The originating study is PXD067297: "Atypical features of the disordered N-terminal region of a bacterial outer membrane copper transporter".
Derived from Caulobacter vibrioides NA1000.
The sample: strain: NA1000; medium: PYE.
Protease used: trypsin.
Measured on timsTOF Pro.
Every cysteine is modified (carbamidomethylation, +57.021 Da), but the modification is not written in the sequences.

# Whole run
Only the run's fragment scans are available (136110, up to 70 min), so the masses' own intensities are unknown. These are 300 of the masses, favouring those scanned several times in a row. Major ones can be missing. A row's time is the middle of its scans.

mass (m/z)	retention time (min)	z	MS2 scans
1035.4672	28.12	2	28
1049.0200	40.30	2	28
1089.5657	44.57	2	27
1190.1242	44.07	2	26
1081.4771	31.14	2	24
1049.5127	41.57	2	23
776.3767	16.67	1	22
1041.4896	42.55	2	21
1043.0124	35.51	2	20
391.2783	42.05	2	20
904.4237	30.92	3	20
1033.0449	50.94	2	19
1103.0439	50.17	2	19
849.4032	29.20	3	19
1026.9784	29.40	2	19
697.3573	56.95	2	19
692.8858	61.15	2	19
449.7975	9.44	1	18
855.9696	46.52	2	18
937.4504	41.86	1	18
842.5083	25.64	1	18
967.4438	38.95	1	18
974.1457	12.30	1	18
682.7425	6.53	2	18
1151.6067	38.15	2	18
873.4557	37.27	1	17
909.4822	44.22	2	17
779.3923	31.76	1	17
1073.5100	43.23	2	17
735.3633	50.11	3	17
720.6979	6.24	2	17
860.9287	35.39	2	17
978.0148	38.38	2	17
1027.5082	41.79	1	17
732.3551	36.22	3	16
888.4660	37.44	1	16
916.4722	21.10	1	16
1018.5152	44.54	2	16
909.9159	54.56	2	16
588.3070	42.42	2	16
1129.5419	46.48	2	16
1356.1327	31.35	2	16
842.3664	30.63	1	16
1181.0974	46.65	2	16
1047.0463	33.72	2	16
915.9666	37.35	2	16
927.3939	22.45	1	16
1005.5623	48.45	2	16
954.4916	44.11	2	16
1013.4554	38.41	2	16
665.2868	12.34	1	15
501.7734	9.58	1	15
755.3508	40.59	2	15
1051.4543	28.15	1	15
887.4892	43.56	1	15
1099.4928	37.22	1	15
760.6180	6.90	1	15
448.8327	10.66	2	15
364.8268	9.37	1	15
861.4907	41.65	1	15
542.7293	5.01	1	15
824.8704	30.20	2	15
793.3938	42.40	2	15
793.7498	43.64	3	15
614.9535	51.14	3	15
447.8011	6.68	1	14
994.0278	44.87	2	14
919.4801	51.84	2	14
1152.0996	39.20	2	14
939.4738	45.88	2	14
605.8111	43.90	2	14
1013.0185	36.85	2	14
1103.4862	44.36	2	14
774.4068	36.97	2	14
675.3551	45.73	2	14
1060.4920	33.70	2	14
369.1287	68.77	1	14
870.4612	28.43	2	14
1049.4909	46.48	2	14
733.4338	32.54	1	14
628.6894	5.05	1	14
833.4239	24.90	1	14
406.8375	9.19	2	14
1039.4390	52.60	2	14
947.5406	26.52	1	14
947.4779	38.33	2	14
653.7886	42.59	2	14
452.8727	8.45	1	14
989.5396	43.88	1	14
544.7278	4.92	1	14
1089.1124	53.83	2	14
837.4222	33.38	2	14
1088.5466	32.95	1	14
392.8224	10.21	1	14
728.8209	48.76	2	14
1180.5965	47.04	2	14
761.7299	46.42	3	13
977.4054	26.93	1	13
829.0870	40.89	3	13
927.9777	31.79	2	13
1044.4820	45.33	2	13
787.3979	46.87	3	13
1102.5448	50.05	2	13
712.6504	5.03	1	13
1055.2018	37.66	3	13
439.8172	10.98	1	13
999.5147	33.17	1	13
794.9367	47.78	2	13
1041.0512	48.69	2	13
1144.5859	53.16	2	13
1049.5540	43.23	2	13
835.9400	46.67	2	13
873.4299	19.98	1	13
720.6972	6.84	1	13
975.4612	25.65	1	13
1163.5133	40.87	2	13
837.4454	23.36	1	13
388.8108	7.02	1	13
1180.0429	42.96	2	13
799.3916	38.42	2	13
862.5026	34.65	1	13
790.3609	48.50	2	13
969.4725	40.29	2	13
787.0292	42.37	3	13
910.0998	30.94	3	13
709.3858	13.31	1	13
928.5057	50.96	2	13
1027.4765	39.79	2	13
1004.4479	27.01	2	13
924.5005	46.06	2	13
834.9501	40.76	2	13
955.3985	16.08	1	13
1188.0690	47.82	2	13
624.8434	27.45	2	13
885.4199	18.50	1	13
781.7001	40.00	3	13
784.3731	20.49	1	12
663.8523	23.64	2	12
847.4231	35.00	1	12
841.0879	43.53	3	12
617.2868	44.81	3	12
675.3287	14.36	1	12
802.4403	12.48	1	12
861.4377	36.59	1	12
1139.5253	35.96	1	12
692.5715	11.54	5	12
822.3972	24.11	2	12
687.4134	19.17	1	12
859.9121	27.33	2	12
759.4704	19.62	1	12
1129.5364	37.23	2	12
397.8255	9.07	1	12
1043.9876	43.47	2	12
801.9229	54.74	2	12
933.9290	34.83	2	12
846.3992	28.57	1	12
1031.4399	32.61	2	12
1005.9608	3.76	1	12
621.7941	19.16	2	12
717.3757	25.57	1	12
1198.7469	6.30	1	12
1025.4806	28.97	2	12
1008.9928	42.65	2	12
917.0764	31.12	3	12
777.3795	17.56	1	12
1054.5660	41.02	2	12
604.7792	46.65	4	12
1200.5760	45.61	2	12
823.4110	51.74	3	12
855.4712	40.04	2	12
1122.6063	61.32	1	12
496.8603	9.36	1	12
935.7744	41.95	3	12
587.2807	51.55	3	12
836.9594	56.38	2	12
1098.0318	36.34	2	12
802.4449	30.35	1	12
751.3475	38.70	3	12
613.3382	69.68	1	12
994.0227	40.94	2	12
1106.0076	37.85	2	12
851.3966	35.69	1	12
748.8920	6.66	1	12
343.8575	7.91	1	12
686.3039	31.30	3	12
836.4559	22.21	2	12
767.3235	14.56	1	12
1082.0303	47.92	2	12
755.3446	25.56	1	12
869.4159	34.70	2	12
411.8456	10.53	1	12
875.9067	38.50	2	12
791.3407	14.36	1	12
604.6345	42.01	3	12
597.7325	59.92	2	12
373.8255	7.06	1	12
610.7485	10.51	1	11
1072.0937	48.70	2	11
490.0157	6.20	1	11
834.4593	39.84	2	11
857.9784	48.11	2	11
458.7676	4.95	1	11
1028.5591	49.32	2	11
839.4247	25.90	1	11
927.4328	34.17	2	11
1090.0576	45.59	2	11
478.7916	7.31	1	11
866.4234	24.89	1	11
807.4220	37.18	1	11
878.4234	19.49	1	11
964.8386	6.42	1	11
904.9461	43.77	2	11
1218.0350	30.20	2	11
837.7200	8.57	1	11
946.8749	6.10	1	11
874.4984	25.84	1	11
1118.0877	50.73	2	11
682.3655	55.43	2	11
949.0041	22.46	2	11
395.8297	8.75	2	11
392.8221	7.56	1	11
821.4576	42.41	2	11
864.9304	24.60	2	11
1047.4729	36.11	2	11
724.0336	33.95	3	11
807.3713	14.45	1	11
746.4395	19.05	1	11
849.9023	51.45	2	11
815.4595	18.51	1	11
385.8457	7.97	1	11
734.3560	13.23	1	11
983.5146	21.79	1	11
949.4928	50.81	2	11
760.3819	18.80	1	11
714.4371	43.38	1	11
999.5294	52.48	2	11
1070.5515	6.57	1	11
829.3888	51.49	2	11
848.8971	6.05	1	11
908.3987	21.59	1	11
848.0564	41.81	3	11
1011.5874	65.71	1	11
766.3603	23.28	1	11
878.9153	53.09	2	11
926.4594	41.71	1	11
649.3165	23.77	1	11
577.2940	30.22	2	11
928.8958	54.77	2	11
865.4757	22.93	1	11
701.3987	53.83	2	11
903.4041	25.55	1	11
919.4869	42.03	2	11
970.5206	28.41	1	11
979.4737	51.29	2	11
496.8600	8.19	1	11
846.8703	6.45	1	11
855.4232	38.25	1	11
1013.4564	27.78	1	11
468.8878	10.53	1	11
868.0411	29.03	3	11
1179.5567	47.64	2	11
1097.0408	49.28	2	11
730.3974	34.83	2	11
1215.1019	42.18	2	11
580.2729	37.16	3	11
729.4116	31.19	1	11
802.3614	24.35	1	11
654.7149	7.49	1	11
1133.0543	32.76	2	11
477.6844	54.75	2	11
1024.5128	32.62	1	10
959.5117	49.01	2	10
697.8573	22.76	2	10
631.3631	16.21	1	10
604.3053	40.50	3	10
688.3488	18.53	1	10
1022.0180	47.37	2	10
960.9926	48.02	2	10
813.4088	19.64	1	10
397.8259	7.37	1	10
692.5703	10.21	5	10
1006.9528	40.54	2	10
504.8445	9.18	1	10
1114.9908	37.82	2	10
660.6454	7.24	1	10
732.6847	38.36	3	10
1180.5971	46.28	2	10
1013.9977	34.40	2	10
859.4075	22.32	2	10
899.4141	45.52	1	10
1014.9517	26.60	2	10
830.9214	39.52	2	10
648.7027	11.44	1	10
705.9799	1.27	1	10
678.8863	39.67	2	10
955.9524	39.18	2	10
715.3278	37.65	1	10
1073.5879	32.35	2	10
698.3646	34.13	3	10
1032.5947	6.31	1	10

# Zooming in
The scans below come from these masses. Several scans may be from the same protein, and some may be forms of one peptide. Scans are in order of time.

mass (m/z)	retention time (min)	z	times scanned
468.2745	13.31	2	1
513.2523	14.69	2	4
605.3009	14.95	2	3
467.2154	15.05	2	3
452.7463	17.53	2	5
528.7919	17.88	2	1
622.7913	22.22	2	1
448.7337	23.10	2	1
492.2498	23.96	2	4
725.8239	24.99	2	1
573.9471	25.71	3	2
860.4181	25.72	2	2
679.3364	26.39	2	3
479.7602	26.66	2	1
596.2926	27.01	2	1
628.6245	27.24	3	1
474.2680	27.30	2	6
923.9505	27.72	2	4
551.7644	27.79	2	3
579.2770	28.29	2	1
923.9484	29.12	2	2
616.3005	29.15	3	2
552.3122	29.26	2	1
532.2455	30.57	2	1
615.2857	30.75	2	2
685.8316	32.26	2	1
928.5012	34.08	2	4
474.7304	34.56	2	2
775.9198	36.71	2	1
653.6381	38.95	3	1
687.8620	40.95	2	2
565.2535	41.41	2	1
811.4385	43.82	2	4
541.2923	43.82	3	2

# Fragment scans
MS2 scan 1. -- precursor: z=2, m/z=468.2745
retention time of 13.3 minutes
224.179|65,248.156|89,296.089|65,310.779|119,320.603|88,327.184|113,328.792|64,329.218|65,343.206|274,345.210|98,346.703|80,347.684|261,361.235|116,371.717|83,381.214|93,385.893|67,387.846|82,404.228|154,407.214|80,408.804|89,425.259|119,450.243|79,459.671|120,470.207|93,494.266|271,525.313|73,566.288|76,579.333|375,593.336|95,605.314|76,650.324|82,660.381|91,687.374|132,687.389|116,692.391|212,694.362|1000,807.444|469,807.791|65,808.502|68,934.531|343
Annotation:
343.206	y3 +PAR
579.333	y5 +HV
694.362	y6 +D
347.684	y6++
807.444	y7 +I
404.228	y7++
494.266	b4
593.336	b5 +V
381.214	b7++ +PA
224.179	b2-H2O
329.218	a3
Possible sequences: {"KIDHVPAR": "very high, 99%"}

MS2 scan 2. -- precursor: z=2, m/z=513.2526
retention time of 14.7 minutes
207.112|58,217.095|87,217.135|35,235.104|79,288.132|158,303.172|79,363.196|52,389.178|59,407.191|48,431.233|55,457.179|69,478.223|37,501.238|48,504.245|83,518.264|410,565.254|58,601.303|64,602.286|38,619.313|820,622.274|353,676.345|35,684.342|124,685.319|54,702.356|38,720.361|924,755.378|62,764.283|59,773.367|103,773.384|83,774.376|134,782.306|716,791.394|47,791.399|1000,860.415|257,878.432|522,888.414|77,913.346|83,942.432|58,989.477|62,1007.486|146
Annotation:
303.172	y2 +QR
431.233	y3 +Q
518.264	y4 +S
619.313	y5 +T
720.361	y6 +T
791.399	y7 +A
878.432	y8 +S
235.104	b2 +FS
407.191	b4 +AT
501.238	y4-NH3
601.303	y5-H2O
602.286	y5-NH3
702.356	y6-H2O
773.384	y7-H2O
774.376	y7-NH3
860.415	y8-H2O
217.095	b2-H2O
288.132	b3-H2O
389.178	b4-H2O
207.112	a2
504.245	p-H2O++
Possible sequences: {"FSATTSQQR": "very high, 99%"}

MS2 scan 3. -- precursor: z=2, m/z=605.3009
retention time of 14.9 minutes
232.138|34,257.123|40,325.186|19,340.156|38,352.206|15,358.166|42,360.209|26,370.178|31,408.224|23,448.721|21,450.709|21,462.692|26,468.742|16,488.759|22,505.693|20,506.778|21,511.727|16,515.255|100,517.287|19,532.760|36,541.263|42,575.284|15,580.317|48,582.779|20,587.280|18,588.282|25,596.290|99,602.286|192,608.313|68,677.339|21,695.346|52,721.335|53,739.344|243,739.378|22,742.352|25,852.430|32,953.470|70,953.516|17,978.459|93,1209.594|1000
Annotation:
232.138	y2 +GR
515.255	y5 +PAD
602.286	y6 +S
739.344	y7 +H
370.178	y7++
852.430	y8 +L
953.470	y9 +T
541.263	y10++ +Q
257.123	b3 +GAQ
358.166	b4 +T
608.313	b6 +LH
695.346	b7 +S
978.459	b10 +PAD
721.335	y7-H2O
532.760	y10-NH3++
340.156	b4-H2O
677.339	b7-H2O
580.317	a6
596.290	p-H2O++
1209.594	p
Possible sequences: {"GAQTLHSPADGR": "very high, 99%"}

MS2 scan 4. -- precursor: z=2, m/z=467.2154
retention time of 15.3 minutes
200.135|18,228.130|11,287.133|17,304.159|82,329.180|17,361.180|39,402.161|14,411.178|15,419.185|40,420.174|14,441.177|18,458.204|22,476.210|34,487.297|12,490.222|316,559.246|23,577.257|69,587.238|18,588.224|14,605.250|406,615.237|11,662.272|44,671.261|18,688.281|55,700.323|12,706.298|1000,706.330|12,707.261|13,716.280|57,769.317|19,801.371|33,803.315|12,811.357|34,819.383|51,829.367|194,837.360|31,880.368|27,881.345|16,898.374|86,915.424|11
Annotation:
304.159	y2 +RE
419.185	y3 +D
490.222	y4 +A
605.250	y5 +D
706.298	y6 +T
819.383	y7 +L
228.130	b2 +NL
329.180	b3 +T
287.133	y2-NH3
402.161	y3-NH3
587.238	y5-H2O
588.224	y5-NH3
688.281	y6-H2O
801.371	y7-H2O
200.135	a2
458.204	p-H2O++
Possible sequences: {"NLTDADRE": "very high, 99%"}

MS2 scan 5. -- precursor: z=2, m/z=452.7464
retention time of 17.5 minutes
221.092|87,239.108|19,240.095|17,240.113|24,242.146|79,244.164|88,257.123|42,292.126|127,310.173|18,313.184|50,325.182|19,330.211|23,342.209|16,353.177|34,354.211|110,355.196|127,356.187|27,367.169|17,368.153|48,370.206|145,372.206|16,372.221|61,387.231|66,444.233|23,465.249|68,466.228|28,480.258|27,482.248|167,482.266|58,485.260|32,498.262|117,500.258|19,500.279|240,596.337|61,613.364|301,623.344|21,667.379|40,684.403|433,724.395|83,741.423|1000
Annotation:
244.164	y2 +PK
372.221	y3 +Q
500.279	y4 +Q
613.364	y5 +I
684.403	y6 +A
741.423	y7 +G
221.092	b2 +YG
292.126	b3 +A
354.211	y3-H2O
355.196	y3-NH3
482.266	y4-H2O
596.337	y5-NH3
667.379	y6-NH3
724.395	y7-NH3
444.233	p-NH3++
242.146	internal-IQ
257.123	internal-QQ
313.184	internal-AIQ
370.206	internal-IQQ
Possible sequences: {"YGAIQQPK": "very high, 99%"}

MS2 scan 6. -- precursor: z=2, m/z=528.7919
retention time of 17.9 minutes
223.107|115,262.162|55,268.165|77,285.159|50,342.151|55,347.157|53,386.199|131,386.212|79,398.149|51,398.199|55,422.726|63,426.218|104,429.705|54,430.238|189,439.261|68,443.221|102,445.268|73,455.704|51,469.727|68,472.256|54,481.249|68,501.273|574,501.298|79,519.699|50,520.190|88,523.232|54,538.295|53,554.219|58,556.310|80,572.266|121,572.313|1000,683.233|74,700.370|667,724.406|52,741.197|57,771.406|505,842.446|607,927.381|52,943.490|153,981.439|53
Annotation:
430.238	y4
501.273	y5 +A
572.313	y6 +A
700.370	y7 +Q
771.406	y8 +A
386.212	y8++
842.446	y9 +A
943.490	y10 +T
472.256	y10++
556.310	b6
268.165	b3-H2O
538.295	b6-H2O
Possible sequences: {"LTAAQAASAPR": "very high, 99%"}

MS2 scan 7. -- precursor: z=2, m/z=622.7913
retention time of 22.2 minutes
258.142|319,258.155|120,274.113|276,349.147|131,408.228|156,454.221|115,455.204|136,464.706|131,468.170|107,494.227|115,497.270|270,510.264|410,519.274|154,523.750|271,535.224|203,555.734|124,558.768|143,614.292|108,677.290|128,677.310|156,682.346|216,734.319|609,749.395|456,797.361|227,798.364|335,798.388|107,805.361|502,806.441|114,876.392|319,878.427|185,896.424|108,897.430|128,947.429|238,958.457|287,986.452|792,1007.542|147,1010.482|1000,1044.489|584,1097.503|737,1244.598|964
Annotation:
519.274	y5
682.346	y6 +Y
896.424	y8 +VD
1010.482	y10 +GG
1097.503	y11 +S
349.147	b4
797.361	b8
258.142	y2-H2O
878.427	y8-H2O
274.113	b3-H2O
614.292	p-NH3++
Possible sequences: {"FSGGVDYAATEK": "very high, 99%"}

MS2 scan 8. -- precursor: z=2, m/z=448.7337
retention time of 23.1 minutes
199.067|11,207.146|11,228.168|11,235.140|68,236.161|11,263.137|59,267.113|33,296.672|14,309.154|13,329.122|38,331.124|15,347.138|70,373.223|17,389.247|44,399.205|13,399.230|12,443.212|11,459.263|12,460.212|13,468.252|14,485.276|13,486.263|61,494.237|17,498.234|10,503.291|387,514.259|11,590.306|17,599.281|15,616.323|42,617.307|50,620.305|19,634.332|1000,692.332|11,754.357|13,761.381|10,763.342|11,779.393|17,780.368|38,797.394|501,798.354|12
Annotation:
389.247	y3 +TLR
503.291	y4 +N
634.332	y5 +M
797.394	y6 +Y
399.205	y6++
263.137	b2 +VY
485.276	y4-H2O
486.263	y4-NH3
616.323	y5-H2O
617.307	y5-NH3
309.154	y5-NH3++
779.393	y6-H2O
780.368	y6-NH3
235.140	a2
347.138	internal-MNT
Possible sequences: {"VYMNTLR": "very high, 99%"}

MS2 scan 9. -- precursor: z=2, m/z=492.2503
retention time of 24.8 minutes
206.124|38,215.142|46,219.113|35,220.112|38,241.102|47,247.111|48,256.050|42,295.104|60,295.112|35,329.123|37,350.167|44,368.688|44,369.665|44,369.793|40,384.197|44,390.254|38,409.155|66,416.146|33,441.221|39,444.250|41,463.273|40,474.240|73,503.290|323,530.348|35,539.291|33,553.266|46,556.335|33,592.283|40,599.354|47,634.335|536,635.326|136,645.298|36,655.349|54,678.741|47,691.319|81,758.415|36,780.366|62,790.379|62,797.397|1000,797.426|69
Annotation:
503.290	y4
634.335	y5 +M
797.397	y6 +Y
350.167	b3 +SVY
780.366	y6-NH3
295.112	internal-YM
409.155	internal-YMN
Possible sequences: {"SVYMNTLR": "low, 50%"}

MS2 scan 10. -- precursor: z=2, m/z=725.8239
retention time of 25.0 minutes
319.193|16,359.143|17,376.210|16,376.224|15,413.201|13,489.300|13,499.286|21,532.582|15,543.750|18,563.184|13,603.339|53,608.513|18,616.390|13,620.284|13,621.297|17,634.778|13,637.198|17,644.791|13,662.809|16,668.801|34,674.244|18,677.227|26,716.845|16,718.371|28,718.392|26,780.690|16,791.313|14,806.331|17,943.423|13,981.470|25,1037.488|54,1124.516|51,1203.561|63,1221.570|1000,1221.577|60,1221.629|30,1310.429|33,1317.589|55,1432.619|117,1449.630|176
Annotation:
319.193	y3 +ATK
376.224	y4 +G
489.300	y5 +L
603.339	y6 +N
718.371	y7 +D
1037.488	y10 +GDF
1124.516	y11 +S
1221.577	y12 +P
668.801	y13++ +D
1203.561	y12-H2O
Possible sequences: {"NDPSGDFDNLGATK": "very high, 99%"}

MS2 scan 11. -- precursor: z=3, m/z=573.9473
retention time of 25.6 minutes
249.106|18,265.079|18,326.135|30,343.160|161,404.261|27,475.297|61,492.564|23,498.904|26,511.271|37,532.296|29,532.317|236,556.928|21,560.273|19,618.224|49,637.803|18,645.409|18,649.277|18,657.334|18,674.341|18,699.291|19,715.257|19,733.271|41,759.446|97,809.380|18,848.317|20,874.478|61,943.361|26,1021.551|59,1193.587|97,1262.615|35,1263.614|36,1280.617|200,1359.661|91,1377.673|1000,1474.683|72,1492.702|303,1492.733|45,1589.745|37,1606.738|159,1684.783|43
Annotation:
404.261	y3 +TKR
475.297	y4 +A
532.317	y5 +G
645.409	y6 +L
759.446	y7 +N
874.478	y8 +D
1021.551	y9 +F
511.271	y9++
1193.587	y11 +GD
1280.617	y12 +S
1377.673	y13 +P
1492.702	y14 +D
1606.738	y15 +N
343.160	b3 +LND
699.291	b7
560.273	y10-NH3++
1262.615	y12-H2O
1359.661	y13-H2O
1474.683	y14-H2O
326.135	b3-NH3
1263.614	y12-H2O 13C
Possible sequences: {"LNDPSGDFDNLGATKR": "very high, 99%"}

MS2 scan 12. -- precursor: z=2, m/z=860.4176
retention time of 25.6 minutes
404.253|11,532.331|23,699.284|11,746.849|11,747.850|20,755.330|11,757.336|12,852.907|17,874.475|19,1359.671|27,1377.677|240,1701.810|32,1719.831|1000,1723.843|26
Same neutral mass as scan 11, at another charge and at about the same time. Shared peaks include that scan's b7, y5, y8 and y13.
Annotation:
532.331	y5
874.475	y8 +DNL
1377.677	y13
746.849	y14++ +D
699.284	b7
1359.671	y13-H2O
1719.831	p
Possible sequences: {"LNDPSGDFDNLGATKR": "high, 90%"}

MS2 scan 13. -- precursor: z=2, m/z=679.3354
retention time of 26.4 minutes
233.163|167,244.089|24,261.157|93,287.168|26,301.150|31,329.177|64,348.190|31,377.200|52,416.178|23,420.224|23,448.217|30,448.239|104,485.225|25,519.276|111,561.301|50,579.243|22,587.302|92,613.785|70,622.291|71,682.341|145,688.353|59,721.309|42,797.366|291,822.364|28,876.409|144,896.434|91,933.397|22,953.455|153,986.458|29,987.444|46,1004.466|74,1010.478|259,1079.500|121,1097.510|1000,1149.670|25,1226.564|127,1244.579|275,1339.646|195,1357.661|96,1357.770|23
Relative to scan 7, this peptide measures about 113.09 Da heavier. Recurring here: scan 7's y5, y6, y8, y10 and y11.
Annotation:
377.200	y3 +TEK
448.239	y4 +A
519.276	y5 +A
682.341	y6 +Y
797.366	y7 +D
896.434	y8 +V
953.455	y9 +G
1010.478	y10 +G
1097.510	y11 +S
1244.579	y12 +F
261.157	b2 +IF
348.190	b3 +S
561.301	b6 +GGV
1079.500	y11-H2O
1226.564	y12-H2O
613.785	y12-H2O++
233.163	a2
1357.661	p
301.150	internal-SGGV
Possible sequences: {"IFSGGVDYAATEK": "very high, 99%"}

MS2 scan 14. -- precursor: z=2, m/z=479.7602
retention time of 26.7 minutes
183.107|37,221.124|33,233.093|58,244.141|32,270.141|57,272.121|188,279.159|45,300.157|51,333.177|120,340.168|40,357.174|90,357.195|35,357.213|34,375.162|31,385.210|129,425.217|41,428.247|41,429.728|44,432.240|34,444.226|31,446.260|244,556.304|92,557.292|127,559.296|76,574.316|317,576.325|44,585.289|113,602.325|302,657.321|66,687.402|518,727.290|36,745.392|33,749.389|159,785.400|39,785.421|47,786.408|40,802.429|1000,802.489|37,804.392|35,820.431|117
Annotation:
333.177	y3 +DAK
446.260	y4 +I
574.316	y5 +Q
687.402	y6 +L
802.429	y7 +D
272.121	b3 +GVD
385.210	b4 +L
428.247	y4-H2O
556.304	y5-H2O
557.292	y5-NH3
785.400	y7-NH3
357.213	a4
300.157	internal-IDA
357.174	internal-DLQ
Possible sequences: {"GVDLQIDAK": "very high, 99%"}

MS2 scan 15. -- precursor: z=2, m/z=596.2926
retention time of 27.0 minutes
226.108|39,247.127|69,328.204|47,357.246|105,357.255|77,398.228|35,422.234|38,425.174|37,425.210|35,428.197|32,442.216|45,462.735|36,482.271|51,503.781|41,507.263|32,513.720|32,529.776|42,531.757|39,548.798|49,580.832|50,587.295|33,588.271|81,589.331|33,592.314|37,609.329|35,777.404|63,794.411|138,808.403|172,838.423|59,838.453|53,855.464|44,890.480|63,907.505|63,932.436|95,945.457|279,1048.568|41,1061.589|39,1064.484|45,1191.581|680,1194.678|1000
Annotation:
247.127	y2 +LD
932.436	y8
808.403	b7
945.457	b8 +H
529.776	b9++ +L
428.197	b4-NH3
587.295	p-H2O++
1191.581	p
Possible sequences: {"KMGQYSLHLD": "low, 60%"}

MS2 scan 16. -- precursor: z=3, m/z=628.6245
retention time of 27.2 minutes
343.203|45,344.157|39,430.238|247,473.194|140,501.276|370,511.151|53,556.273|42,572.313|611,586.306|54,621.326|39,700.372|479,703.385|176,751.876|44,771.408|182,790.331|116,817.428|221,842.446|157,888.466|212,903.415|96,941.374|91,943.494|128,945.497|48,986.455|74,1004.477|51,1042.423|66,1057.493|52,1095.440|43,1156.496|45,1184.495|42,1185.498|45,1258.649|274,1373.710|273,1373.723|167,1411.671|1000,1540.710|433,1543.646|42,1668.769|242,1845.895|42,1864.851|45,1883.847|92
Relative to scan 6, the neutral mass is about 827.28 Da heavier. Recurring here: scan 6's y4, y5, y6, y7, y8, y9 and y10.
Annotation:
430.238	y4
501.276	y5 +A
572.313	y6 +A
700.372	y7 +Q
771.408	y8 +A
842.446	y9 +A
943.494	y10 +T
1373.723	y14
1540.710	y15 +E[+37.9559]
1668.769	y16 +Q
344.157	b4
511.151	b5 +E[+37.9559]
941.374	b9
1042.423	b10 +T
1184.495	b12 +AA
1258.649	y13-H2O
1095.440	b11-H2O
1156.496	a12
1883.847	p
1185.498	b12 13C
Possible sequences: {"GSAQEPGYLTAAQAASAPR with a potassium ion in place of a proton (+37.956 Da) (unlocalised)": "high, 90%"}

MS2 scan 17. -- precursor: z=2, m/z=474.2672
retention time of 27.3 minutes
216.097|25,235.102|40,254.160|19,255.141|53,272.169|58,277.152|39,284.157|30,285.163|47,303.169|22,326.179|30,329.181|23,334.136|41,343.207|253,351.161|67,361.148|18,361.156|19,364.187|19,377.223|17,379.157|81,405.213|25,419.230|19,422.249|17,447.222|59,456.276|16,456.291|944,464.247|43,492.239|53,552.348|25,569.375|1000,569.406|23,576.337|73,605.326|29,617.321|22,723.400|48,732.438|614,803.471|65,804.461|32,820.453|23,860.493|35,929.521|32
Annotation:
272.169	y2 +PR
343.207	y3 +A
456.291	y4 +I
569.375	y5 +L
732.438	y6 +Y
803.471	y7 +A
860.493	y8 +G
216.097	b3 +SGA
379.157	b4 +Y
492.239	b5 +L
605.326	b6 +I
254.160	y2-H2O
255.141	y2-NH3
326.179	y3-NH3
552.348	y5-NH3
361.148	b4-H2O
464.247	a5
277.152	internal-YL
405.213	internal-GAYL
Possible sequences: {"SGAYLIAPR": "very high, 99%"}

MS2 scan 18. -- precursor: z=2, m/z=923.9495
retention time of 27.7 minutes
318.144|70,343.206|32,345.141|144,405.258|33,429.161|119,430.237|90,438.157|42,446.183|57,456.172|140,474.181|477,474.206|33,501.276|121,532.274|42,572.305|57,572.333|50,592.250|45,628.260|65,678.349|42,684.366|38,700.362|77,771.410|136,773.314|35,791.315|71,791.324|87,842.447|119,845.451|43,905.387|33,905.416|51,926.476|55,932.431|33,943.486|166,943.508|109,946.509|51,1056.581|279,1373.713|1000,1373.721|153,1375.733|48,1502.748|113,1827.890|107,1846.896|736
Relative to scan 16, this peptide measures about 36.97 Da lighter. The peaks in common include scan 16's y4, y5, y6, y7, y8, y9, y10 and y14. Shifted by that mass: scan 16's b5 to 474.181.
Annotation:
343.206	y3 +APR
430.237	y4 +S
501.276	y5 +A
572.305	y6 +A
700.362	y7 +Q
771.410	y8 +A
842.447	y9 +A
943.486	y10 +T
1056.581	y11 +L
1373.721	y14 +PGY
1502.748	y15 +E
345.141	b4
474.181	b5 +E
628.260	b7 +PG
791.324	b8 +Y
926.476	y10-NH3
678.349	y14-H2O++
456.172	b5-H2O
773.314	b8-H2O
1846.896	p
318.144	internal-PGY
532.274	internal-PGYLT
Possible sequences: {"GSAQ[+0.9840]EPGYLTAAQAASAPR": "high, 90%"}

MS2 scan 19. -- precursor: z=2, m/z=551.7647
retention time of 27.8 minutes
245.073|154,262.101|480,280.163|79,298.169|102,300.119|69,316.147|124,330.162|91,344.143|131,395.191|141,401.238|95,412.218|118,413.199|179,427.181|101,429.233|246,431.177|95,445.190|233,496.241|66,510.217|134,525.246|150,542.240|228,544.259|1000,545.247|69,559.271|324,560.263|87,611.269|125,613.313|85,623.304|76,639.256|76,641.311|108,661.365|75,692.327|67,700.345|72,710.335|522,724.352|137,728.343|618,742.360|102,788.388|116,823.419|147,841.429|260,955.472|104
Annotation:
262.101	y2 +NE
559.271	y5 +PSI
316.147	b3 +VTD
429.233	b4 +L
544.259	b5 +D
641.311	b6 +P
728.343	b7 +S
841.429	b8 +I
955.472	b9 +N
245.073	y2-NH3
445.190	y4-NH3
542.240	y5-NH3
623.304	b6-H2O
710.335	b7-H2O
823.419	b8-H2O
401.238	a4
613.313	a6
700.345	a7
300.119	internal-DPS
330.162	internal-TDL
344.143	internal-DLD
412.218	internal-PSIN
413.199	internal-LDPS
Possible sequences: {"VTDLDPSINE": "very high, 99%"}

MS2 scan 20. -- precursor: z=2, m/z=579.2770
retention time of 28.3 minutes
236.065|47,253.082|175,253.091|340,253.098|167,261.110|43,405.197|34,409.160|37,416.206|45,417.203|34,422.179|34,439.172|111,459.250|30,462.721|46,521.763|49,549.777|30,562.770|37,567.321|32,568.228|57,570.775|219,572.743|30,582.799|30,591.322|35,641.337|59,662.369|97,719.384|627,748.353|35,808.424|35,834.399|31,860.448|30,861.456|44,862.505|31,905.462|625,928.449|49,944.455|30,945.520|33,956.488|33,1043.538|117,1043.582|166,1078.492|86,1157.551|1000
Annotation:
591.322	y5
662.369	y6 +A
719.384	y7 +G
905.462	y8 +W
521.763	y9++ +H
253.091	b2 +DH
439.172	b3 +W
570.775	p-NH3++
1157.551	p
Possible sequences: {"DHWGAMTALR": "very high, 99%"}

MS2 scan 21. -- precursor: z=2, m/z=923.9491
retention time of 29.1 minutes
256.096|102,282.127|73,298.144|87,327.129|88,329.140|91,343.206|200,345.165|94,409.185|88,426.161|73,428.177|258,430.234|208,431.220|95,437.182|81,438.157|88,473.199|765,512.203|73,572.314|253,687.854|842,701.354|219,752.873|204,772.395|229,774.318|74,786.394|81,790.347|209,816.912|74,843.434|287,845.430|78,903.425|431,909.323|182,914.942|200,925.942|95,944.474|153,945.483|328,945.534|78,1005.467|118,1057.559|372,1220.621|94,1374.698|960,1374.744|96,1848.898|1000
Same precursor as scan 18. A modification may sit on another residue here, which would move the fragments between the two sites. The peaks in common include scan 18's y3, y4 and y6.
Annotation:
343.206	y3 +APR
430.234	y4 +S
572.314	y6 +AA
701.354	y7 +Q[+0.9840]
772.395	y8 +A
843.434	y9 +A
944.474	y10 +T
1057.559	y11 +L
1220.621	y12 +Y
1374.698	y14 +PG
687.854	y14++
473.199	b5
790.347	b8 +PGY
903.425	b9 +L
327.129	b4-NH3
914.942	p-H2O++
Possible sequences: {"GSAQEPGYLTAAQ[+0.9840]AASAPR": "very high, 99%"}

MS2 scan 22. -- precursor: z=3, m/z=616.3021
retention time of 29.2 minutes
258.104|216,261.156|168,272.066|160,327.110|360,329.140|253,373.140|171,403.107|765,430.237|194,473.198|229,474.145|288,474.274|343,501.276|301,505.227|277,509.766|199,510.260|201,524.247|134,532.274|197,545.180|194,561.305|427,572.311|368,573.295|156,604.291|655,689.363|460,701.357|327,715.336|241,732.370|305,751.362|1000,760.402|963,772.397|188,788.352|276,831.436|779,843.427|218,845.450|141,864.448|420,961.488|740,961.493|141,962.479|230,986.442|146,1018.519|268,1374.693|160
Same neutral mass as scan 18, in a different charge state. A modification may sit on another residue here, which would move the fragments between the two sites. Recurring here: scan 18's y4, y5 and y6.
Annotation:
430.237	y4
501.276	y5 +A
572.311	y6 +A
701.357	y7 +Q[+0.9840]
772.397	y8 +A
843.427	y9 +A
1374.693	y14
473.198	b5
986.442	b10-H2O
Possible sequences: {"GSAQEPGYLTAAQ[+0.9840]AASAPR": "high, 90%"}

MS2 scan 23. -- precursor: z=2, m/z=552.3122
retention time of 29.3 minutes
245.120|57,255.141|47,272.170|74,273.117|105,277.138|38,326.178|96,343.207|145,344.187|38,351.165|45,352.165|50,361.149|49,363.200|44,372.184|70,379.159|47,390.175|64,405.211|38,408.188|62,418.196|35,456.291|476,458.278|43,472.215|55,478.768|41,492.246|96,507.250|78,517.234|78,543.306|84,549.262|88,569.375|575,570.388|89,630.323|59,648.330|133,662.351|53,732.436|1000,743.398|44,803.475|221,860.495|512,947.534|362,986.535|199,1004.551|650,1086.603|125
Against scan 17, this peptide measures about 156.09 Da heavier. The peaks in common include that scan's y2, y3, y4, y5, y6, y7 and y8. Shifted by that mass: scan 17's b3 to 372.184 (b5 here), b5 to 648.330 (b7 here).
Annotation:
272.170	y2 +PR
343.207	y3 +A
456.291	y4 +I
569.375	y5 +L
732.436	y6 +Y
803.475	y7 +A
860.495	y8 +G
947.534	y9 +S
1004.551	y10 +G
372.184	b5
648.330	b7 +YL
255.141	y2-NH3
326.178	y3-NH3
986.535	y10-H2O
517.234	b6-H2O
630.323	b7-H2O
743.398	b8-H2O
543.306	p-H2O++
273.117	internal-GSGA
379.159	internal-SGAY
405.211	internal-GAYL
Possible sequences: {"VGSGAYLIAPR": "very high, 99%"}

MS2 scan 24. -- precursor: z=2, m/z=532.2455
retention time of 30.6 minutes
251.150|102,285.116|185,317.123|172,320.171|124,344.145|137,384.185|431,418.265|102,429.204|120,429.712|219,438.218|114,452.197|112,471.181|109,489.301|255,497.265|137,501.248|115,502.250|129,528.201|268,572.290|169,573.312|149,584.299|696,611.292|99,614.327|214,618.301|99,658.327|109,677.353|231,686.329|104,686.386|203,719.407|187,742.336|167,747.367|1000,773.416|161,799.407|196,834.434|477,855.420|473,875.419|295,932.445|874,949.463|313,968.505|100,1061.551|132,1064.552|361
Annotation:
384.185	y3 +HLD
497.265	y4 +L
584.299	y5 +S
747.367	y6 +Y
875.419	y7 +Q
438.218	y7++
932.445	y8 +G
317.123	b3 +MGQ
429.204	y7-H2O++
Possible sequences: {"MGQYSLHLD": "very high, 99%"}

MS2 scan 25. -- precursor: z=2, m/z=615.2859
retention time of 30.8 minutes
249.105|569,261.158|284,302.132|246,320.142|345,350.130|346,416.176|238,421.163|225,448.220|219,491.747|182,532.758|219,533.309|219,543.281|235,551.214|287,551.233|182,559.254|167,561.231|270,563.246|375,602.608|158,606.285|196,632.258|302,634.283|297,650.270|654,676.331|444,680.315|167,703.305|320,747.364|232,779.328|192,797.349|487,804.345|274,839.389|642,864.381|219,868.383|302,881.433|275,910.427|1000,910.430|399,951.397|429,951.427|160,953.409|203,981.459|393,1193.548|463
Relative to scan 13, this peptide measures about 128.10 Da lighter. The peaks in common include scan 13's b2. Shifted by that mass: scan 13's y3 to 249.105 (y2 here), y4 to 320.142 (y3 here).
Annotation:
249.105	y2 +TE
320.142	y3 +A
261.158	b2 +IF
676.331	b7
839.389	b8 +Y
910.430	b9 +A
981.459	b10 +A
302.132	y3-H2O
864.381	y9-H2O
951.397	y10-H2O
543.281	b6-H2O
606.285	p-H2O++
350.130	internal-DYA
Possible sequences: {"IFSGGVDYAATE": "high, 90%"}

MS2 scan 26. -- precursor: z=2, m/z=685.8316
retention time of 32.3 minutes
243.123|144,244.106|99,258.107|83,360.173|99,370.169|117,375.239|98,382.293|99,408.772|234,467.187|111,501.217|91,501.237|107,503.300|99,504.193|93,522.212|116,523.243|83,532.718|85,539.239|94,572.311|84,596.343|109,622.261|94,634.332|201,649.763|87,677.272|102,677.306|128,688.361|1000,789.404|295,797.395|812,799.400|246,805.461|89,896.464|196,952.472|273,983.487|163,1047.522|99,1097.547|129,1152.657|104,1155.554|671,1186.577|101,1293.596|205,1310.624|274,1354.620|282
Against scan 8, the neutral mass is about 474.20 Da heavier. Shared peaks include that scan's y4, y5 and y6.
Annotation:
503.300	y4
634.332	y5 +M
797.395	y6 +Y
896.464	y7 +V
983.487	y8 +S
1097.547	y9 +N
360.173	a3
677.306	p-NH3++
Possible sequences: {"WSNSVYMNTLR": "very high, 99%"}

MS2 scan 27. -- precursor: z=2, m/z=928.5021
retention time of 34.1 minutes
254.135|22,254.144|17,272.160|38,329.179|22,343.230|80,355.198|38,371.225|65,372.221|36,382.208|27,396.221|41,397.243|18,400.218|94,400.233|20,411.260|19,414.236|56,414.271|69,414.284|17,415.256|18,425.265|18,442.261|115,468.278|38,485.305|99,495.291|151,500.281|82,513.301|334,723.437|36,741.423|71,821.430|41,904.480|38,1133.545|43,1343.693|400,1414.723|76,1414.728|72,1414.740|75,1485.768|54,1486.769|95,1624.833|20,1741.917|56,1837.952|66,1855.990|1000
Relative to scan 5, the neutral mass is about 951.51 Da heavier. The peaks in common include that scan's y3, y4 and y7.
Annotation:
372.221	y3 +QPK
500.281	y4 +Q
741.423	y7 +GAI
904.480	y8 +Y
1133.545	y10 +ND
1343.693	y12 +PI
1414.728	y13 +A
1485.768	y14 +A
821.430	y16++ +GV
272.160	b3 +LTG
371.225	b4 +V
442.261	b5 +A
513.301	b6 +A
723.437	b8 +PI
355.198	y3-NH3
1624.833	y16-NH3
495.291	b6-H2O
343.230	a4
414.271	a5
485.305	a6
1855.990	p
329.179	internal-TGVA
396.221	internal-APIN
1486.769	y14 13C
Possible sequences: {"LTGVAAPINDYGAIQQPK": "very high, 99%"}

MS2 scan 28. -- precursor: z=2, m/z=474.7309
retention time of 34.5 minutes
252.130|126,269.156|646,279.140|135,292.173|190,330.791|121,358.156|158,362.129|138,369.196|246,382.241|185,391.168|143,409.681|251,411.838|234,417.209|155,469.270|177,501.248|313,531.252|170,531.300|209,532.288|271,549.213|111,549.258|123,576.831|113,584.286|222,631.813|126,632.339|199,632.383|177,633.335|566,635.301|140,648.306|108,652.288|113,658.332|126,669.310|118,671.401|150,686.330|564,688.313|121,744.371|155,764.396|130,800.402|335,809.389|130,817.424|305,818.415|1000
Relative to scan 24, this peptide measures about 115.03 Da lighter. Shifted by that mass: that scan's y3 to 269.156 (y2 here), y4 to 382.241 (y3 here), y5 to 469.270 (y4 here), y6 to 632.339 (y5 here), y8 to 817.424 (y7 here).
Annotation:
269.156	y2 +HL
382.241	y3 +L
469.270	y4 +S
632.339	y5 +Y
817.424	y7 +GQ
800.402	y7-NH3
549.213	b5-H2O
Possible sequences: {"MGQYSLHL": "very high, 99%"}

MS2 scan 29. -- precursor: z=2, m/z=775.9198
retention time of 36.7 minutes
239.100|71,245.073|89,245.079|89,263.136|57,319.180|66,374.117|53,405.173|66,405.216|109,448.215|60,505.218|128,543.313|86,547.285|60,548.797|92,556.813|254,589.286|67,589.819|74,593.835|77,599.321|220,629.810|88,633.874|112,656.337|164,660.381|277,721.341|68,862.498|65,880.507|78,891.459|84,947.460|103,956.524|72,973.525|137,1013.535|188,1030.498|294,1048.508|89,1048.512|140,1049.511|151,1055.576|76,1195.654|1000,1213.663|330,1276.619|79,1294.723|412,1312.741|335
Annotation:
239.100	y2 +YG
891.459	y9
405.216	b4
660.381	b6 +VR
956.524	b9 +PAQ
1013.535	b10 +G
556.813	b11++ +V
1213.663	b12 +T
1312.741	b13 +V
1195.654	b12-H2O
1294.723	b13-H2O
263.136	internal-VY
Possible sequences: {"FSVAVRPAQGVTVYG": "very high, 99%"}

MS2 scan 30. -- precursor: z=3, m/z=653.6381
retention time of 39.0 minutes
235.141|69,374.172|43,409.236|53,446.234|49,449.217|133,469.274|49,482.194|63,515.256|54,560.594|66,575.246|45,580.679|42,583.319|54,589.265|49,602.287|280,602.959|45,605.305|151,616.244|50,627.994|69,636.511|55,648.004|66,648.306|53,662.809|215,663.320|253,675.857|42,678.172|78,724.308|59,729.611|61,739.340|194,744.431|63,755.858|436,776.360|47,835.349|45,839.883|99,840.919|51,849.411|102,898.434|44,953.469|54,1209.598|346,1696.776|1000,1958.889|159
Compared with scan 3, the neutral mass is about 749.31 Da heavier. The peaks in common include scan 3's y5, y6, y7 and y9.
Annotation:
515.256	y5
602.287	y6 +S
739.340	y7 +H
953.469	y9 +TL
1209.598	y12 +GAQ
605.305	y12++
662.809	y13++ +D
755.858	y14++ +W
1696.776	y15 +W
898.434	y16++ +V
449.217	b3 +YVW
839.883	y15-H2O++
235.141	a2
Possible sequences: {"YVWWDGAQTLHSPADGR": "very high, 99%"}

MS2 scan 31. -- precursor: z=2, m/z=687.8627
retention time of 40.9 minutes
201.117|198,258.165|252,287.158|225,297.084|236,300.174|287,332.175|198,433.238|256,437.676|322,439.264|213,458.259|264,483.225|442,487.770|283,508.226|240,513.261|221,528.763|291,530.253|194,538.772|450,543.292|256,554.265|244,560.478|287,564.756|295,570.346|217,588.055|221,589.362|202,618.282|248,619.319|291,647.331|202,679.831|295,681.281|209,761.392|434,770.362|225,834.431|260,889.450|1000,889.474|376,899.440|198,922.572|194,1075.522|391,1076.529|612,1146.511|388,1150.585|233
Annotation:
433.238	y4
619.319	y5 +W
761.392	y7 +AA
889.450	y9 +GA
1075.522	y10 +W
543.292	b5
Possible sequences: {"LSVWGAAAWQSAK": "very high, 99%"}

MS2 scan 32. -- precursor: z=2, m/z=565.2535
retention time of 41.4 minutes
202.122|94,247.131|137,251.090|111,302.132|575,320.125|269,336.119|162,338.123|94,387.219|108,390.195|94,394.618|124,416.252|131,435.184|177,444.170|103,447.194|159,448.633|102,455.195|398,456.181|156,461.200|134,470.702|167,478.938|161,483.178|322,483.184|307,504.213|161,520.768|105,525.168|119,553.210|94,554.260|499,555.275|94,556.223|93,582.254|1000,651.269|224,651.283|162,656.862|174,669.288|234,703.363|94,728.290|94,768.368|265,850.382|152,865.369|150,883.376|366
Annotation:
247.131	y2 +LD
320.125	b3 +FGD
483.184	b4 +Y
582.254	b5 +V
669.288	b6 +S
768.368	b7 +V
883.376	b8 +D
651.283	b6-H2O
865.369	b8-H2O
455.195	a4
554.260	a5
302.132	internal-SVD
336.119	internal-GDY
Possible sequences: {"FGDYVSVDLD": "very high, 99%"}

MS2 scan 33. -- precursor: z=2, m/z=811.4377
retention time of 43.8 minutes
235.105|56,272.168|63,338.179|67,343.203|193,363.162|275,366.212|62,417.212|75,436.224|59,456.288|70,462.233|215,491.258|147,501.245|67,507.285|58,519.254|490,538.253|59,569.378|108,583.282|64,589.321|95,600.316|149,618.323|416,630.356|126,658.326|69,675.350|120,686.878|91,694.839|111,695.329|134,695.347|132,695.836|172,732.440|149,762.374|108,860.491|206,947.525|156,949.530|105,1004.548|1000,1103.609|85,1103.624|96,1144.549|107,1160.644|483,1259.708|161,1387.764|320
Against scan 23, the neutral mass is about 518.25 Da heavier. The peaks in common include scan 23's y2, y3, y4, y5, y6, y8, y9 and y10.
Annotation:
272.168	y2 +PR
343.203	y3 +A
456.288	y4 +I
569.378	y5 +L
732.440	y6 +Y
860.491	y8 +GA
947.525	y9 +S
1004.548	y10 +G
1103.624	y11 +V
1160.644	y12 +G
1259.708	y13 +V
630.356	y13++
1387.764	y14 +Q
235.105	b2 +SF
363.162	b3 +Q
462.233	b4 +V
519.254	b5 +G
618.323	b6 +V
675.350	b7 +G
762.374	b8 +S
501.245	b5-H2O
600.316	b6-H2O
658.326	b7-NH3
491.258	a5
Possible sequences: {"SFQVGVGSGAYLIAPR": "very high, 99%"}

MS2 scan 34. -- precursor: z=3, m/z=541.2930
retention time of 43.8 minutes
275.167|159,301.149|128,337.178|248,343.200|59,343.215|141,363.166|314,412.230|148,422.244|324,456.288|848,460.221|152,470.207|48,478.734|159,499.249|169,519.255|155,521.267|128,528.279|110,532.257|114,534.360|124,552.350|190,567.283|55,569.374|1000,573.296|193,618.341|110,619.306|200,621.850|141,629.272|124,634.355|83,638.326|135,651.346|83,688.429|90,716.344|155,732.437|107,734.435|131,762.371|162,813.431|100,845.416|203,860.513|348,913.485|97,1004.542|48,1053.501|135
Same neutral mass as scan 33, at another charge and at about the same time. Shared peaks include that scan's b3, b5, b8, y4, y5, y6 and y10.
Annotation:
343.215	y3 +APR
456.288	y4 +I
569.374	y5 +L
732.437	y6 +Y
860.513	y8 +GA
1004.542	y10 +GS
363.166	b3 +SFQ
519.255	b5 +VG
762.371	b8 +VGS
1053.501	b11 +GAY
552.350	y5-NH3
422.244	y8-NH3++
621.850	y13-NH3++
301.149	internal-GVGS
Possible sequences: {"SFQVGVGSGAYLIAPR": "very high, 99%"}

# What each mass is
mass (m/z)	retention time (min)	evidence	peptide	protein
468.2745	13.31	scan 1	KIDHVPAR	TonB-dependent receptor (A0A0H3C8C8)
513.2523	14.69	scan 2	FSATTSQQR	TonB-dependent receptor (A0A0H3C8C8)
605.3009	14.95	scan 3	GAQTLHSPADGR	TonB-dependent receptor (A0A0H3C8C8)
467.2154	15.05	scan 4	NLTDADRE	TonB-dependent receptor (A0A0H3C8C8)
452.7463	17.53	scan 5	YGAIQQPK	TonB-dependent receptor (A0A0H3C8C8)
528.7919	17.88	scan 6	LTAAQAASAPR	TonB-dependent receptor (A0A0H3C8C8)
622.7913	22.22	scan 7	FSGGVDYAATEK	TonB-dependent receptor (A0A0H3C8C8)
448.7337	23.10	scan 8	VYMNTLR	TonB-dependent receptor (A0A0H3C8C8)
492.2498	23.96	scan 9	SVYMNTLR (only a guess)	TonB-dependent receptor (A0A0H3C8C8), if the peptide is right
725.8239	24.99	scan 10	NDPSGDFDNLGATK	TonB-dependent receptor (A0A0H3C8C8)
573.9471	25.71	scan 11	LNDPSGDFDNLGATKR	TonB-dependent receptor (A0A0H3C8C8)
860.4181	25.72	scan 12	LNDPSGDFDNLGATKR	TonB-dependent receptor (A0A0H3C8C8)
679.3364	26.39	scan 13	IFSGGVDYAATEK	TonB-dependent receptor (A0A0H3C8C8)
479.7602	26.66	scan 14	GVDLQIDAK	TonB-dependent receptor (A0A0H3C8C8)
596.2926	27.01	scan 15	KMGQYSLHLD (uncertain)	TonB-dependent receptor (A0A0H3C8C8), if the peptide is right
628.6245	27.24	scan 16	GSAQEPGYLTAAQAASAPR + a potassium ion in place of a proton (+37.956 Da) (site open)	TonB-dependent receptor (A0A0H3C8C8)
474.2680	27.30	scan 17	SGAYLIAPR	TonB-dependent receptor (A0A0H3C8C8)
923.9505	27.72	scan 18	GSAQ[+0.9840]EPGYLTAAQAASAPR	TonB-dependent receptor (A0A0H3C8C8)
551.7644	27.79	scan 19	VTDLDPSINE	TonB-dependent receptor (A0A0H3C8C8)
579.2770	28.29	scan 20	DHWGAMTALR	TonB-dependent receptor (A0A0H3C8C8)
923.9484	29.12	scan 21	GSAQEPGYLTAAQ[+0.9840]AASAPR	TonB-dependent receptor (A0A0H3C8C8)
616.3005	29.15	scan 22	GSAQEPGYLTAAQ[+0.9840]AASAPR	TonB-dependent receptor (A0A0H3C8C8)
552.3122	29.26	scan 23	VGSGAYLIAPR	TonB-dependent receptor (A0A0H3C8C8)
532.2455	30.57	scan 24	MGQYSLHLD	TonB-dependent receptor (A0A0H3C8C8)
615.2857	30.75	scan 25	IFSGGVDYAATE	TonB-dependent receptor (A0A0H3C8C8)
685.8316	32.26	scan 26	WSNSVYMNTLR	TonB-dependent receptor (A0A0H3C8C8)
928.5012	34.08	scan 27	LTGVAAPINDYGAIQQPK	TonB-dependent receptor (A0A0H3C8C8)
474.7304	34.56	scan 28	MGQYSLHL	TonB-dependent receptor (A0A0H3C8C8)
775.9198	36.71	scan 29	FSVAVRPAQGVTVYG	TonB-dependent receptor (A0A0H3C8C8)
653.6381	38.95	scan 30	YVWWDGAQTLHSPADGR	TonB-dependent receptor (A0A0H3C8C8)
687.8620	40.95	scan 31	LSVWGAAAWQSAK	TonB-dependent receptor (A0A0H3C8C8)
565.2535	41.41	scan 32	FGDYVSVDLD	TonB-dependent receptor (A0A0H3C8C8)
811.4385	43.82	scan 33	SFQVGVGSGAYLIAPR	TonB-dependent receptor (A0A0H3C8C8)
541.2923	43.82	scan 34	SFQVGVGSGAYLIAPR	TonB-dependent receptor (A0A0H3C8C8)

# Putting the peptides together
- Scans 1, 2, 3, 4, 5, 6, 7, 8, 10, 11, 12, 13, 14, 16, 17, 18, 19, 20, 21, 22, 23, 24, 25, 26, 27, 28, 29, 30, 31, 32, 33 and 34: 27 peptides of TonB-dependent receptor (CCNA_01859, A0A0H3C8C8). These scans cover residues 248-266, 281-289, 298-308, 315-323, 329-338, 421-453, 458-483, 516-531, 533-541, 546-558, 573-593, 617-626 and 643-667 of its 677 residues. Scans 9 and 15 may belong here too.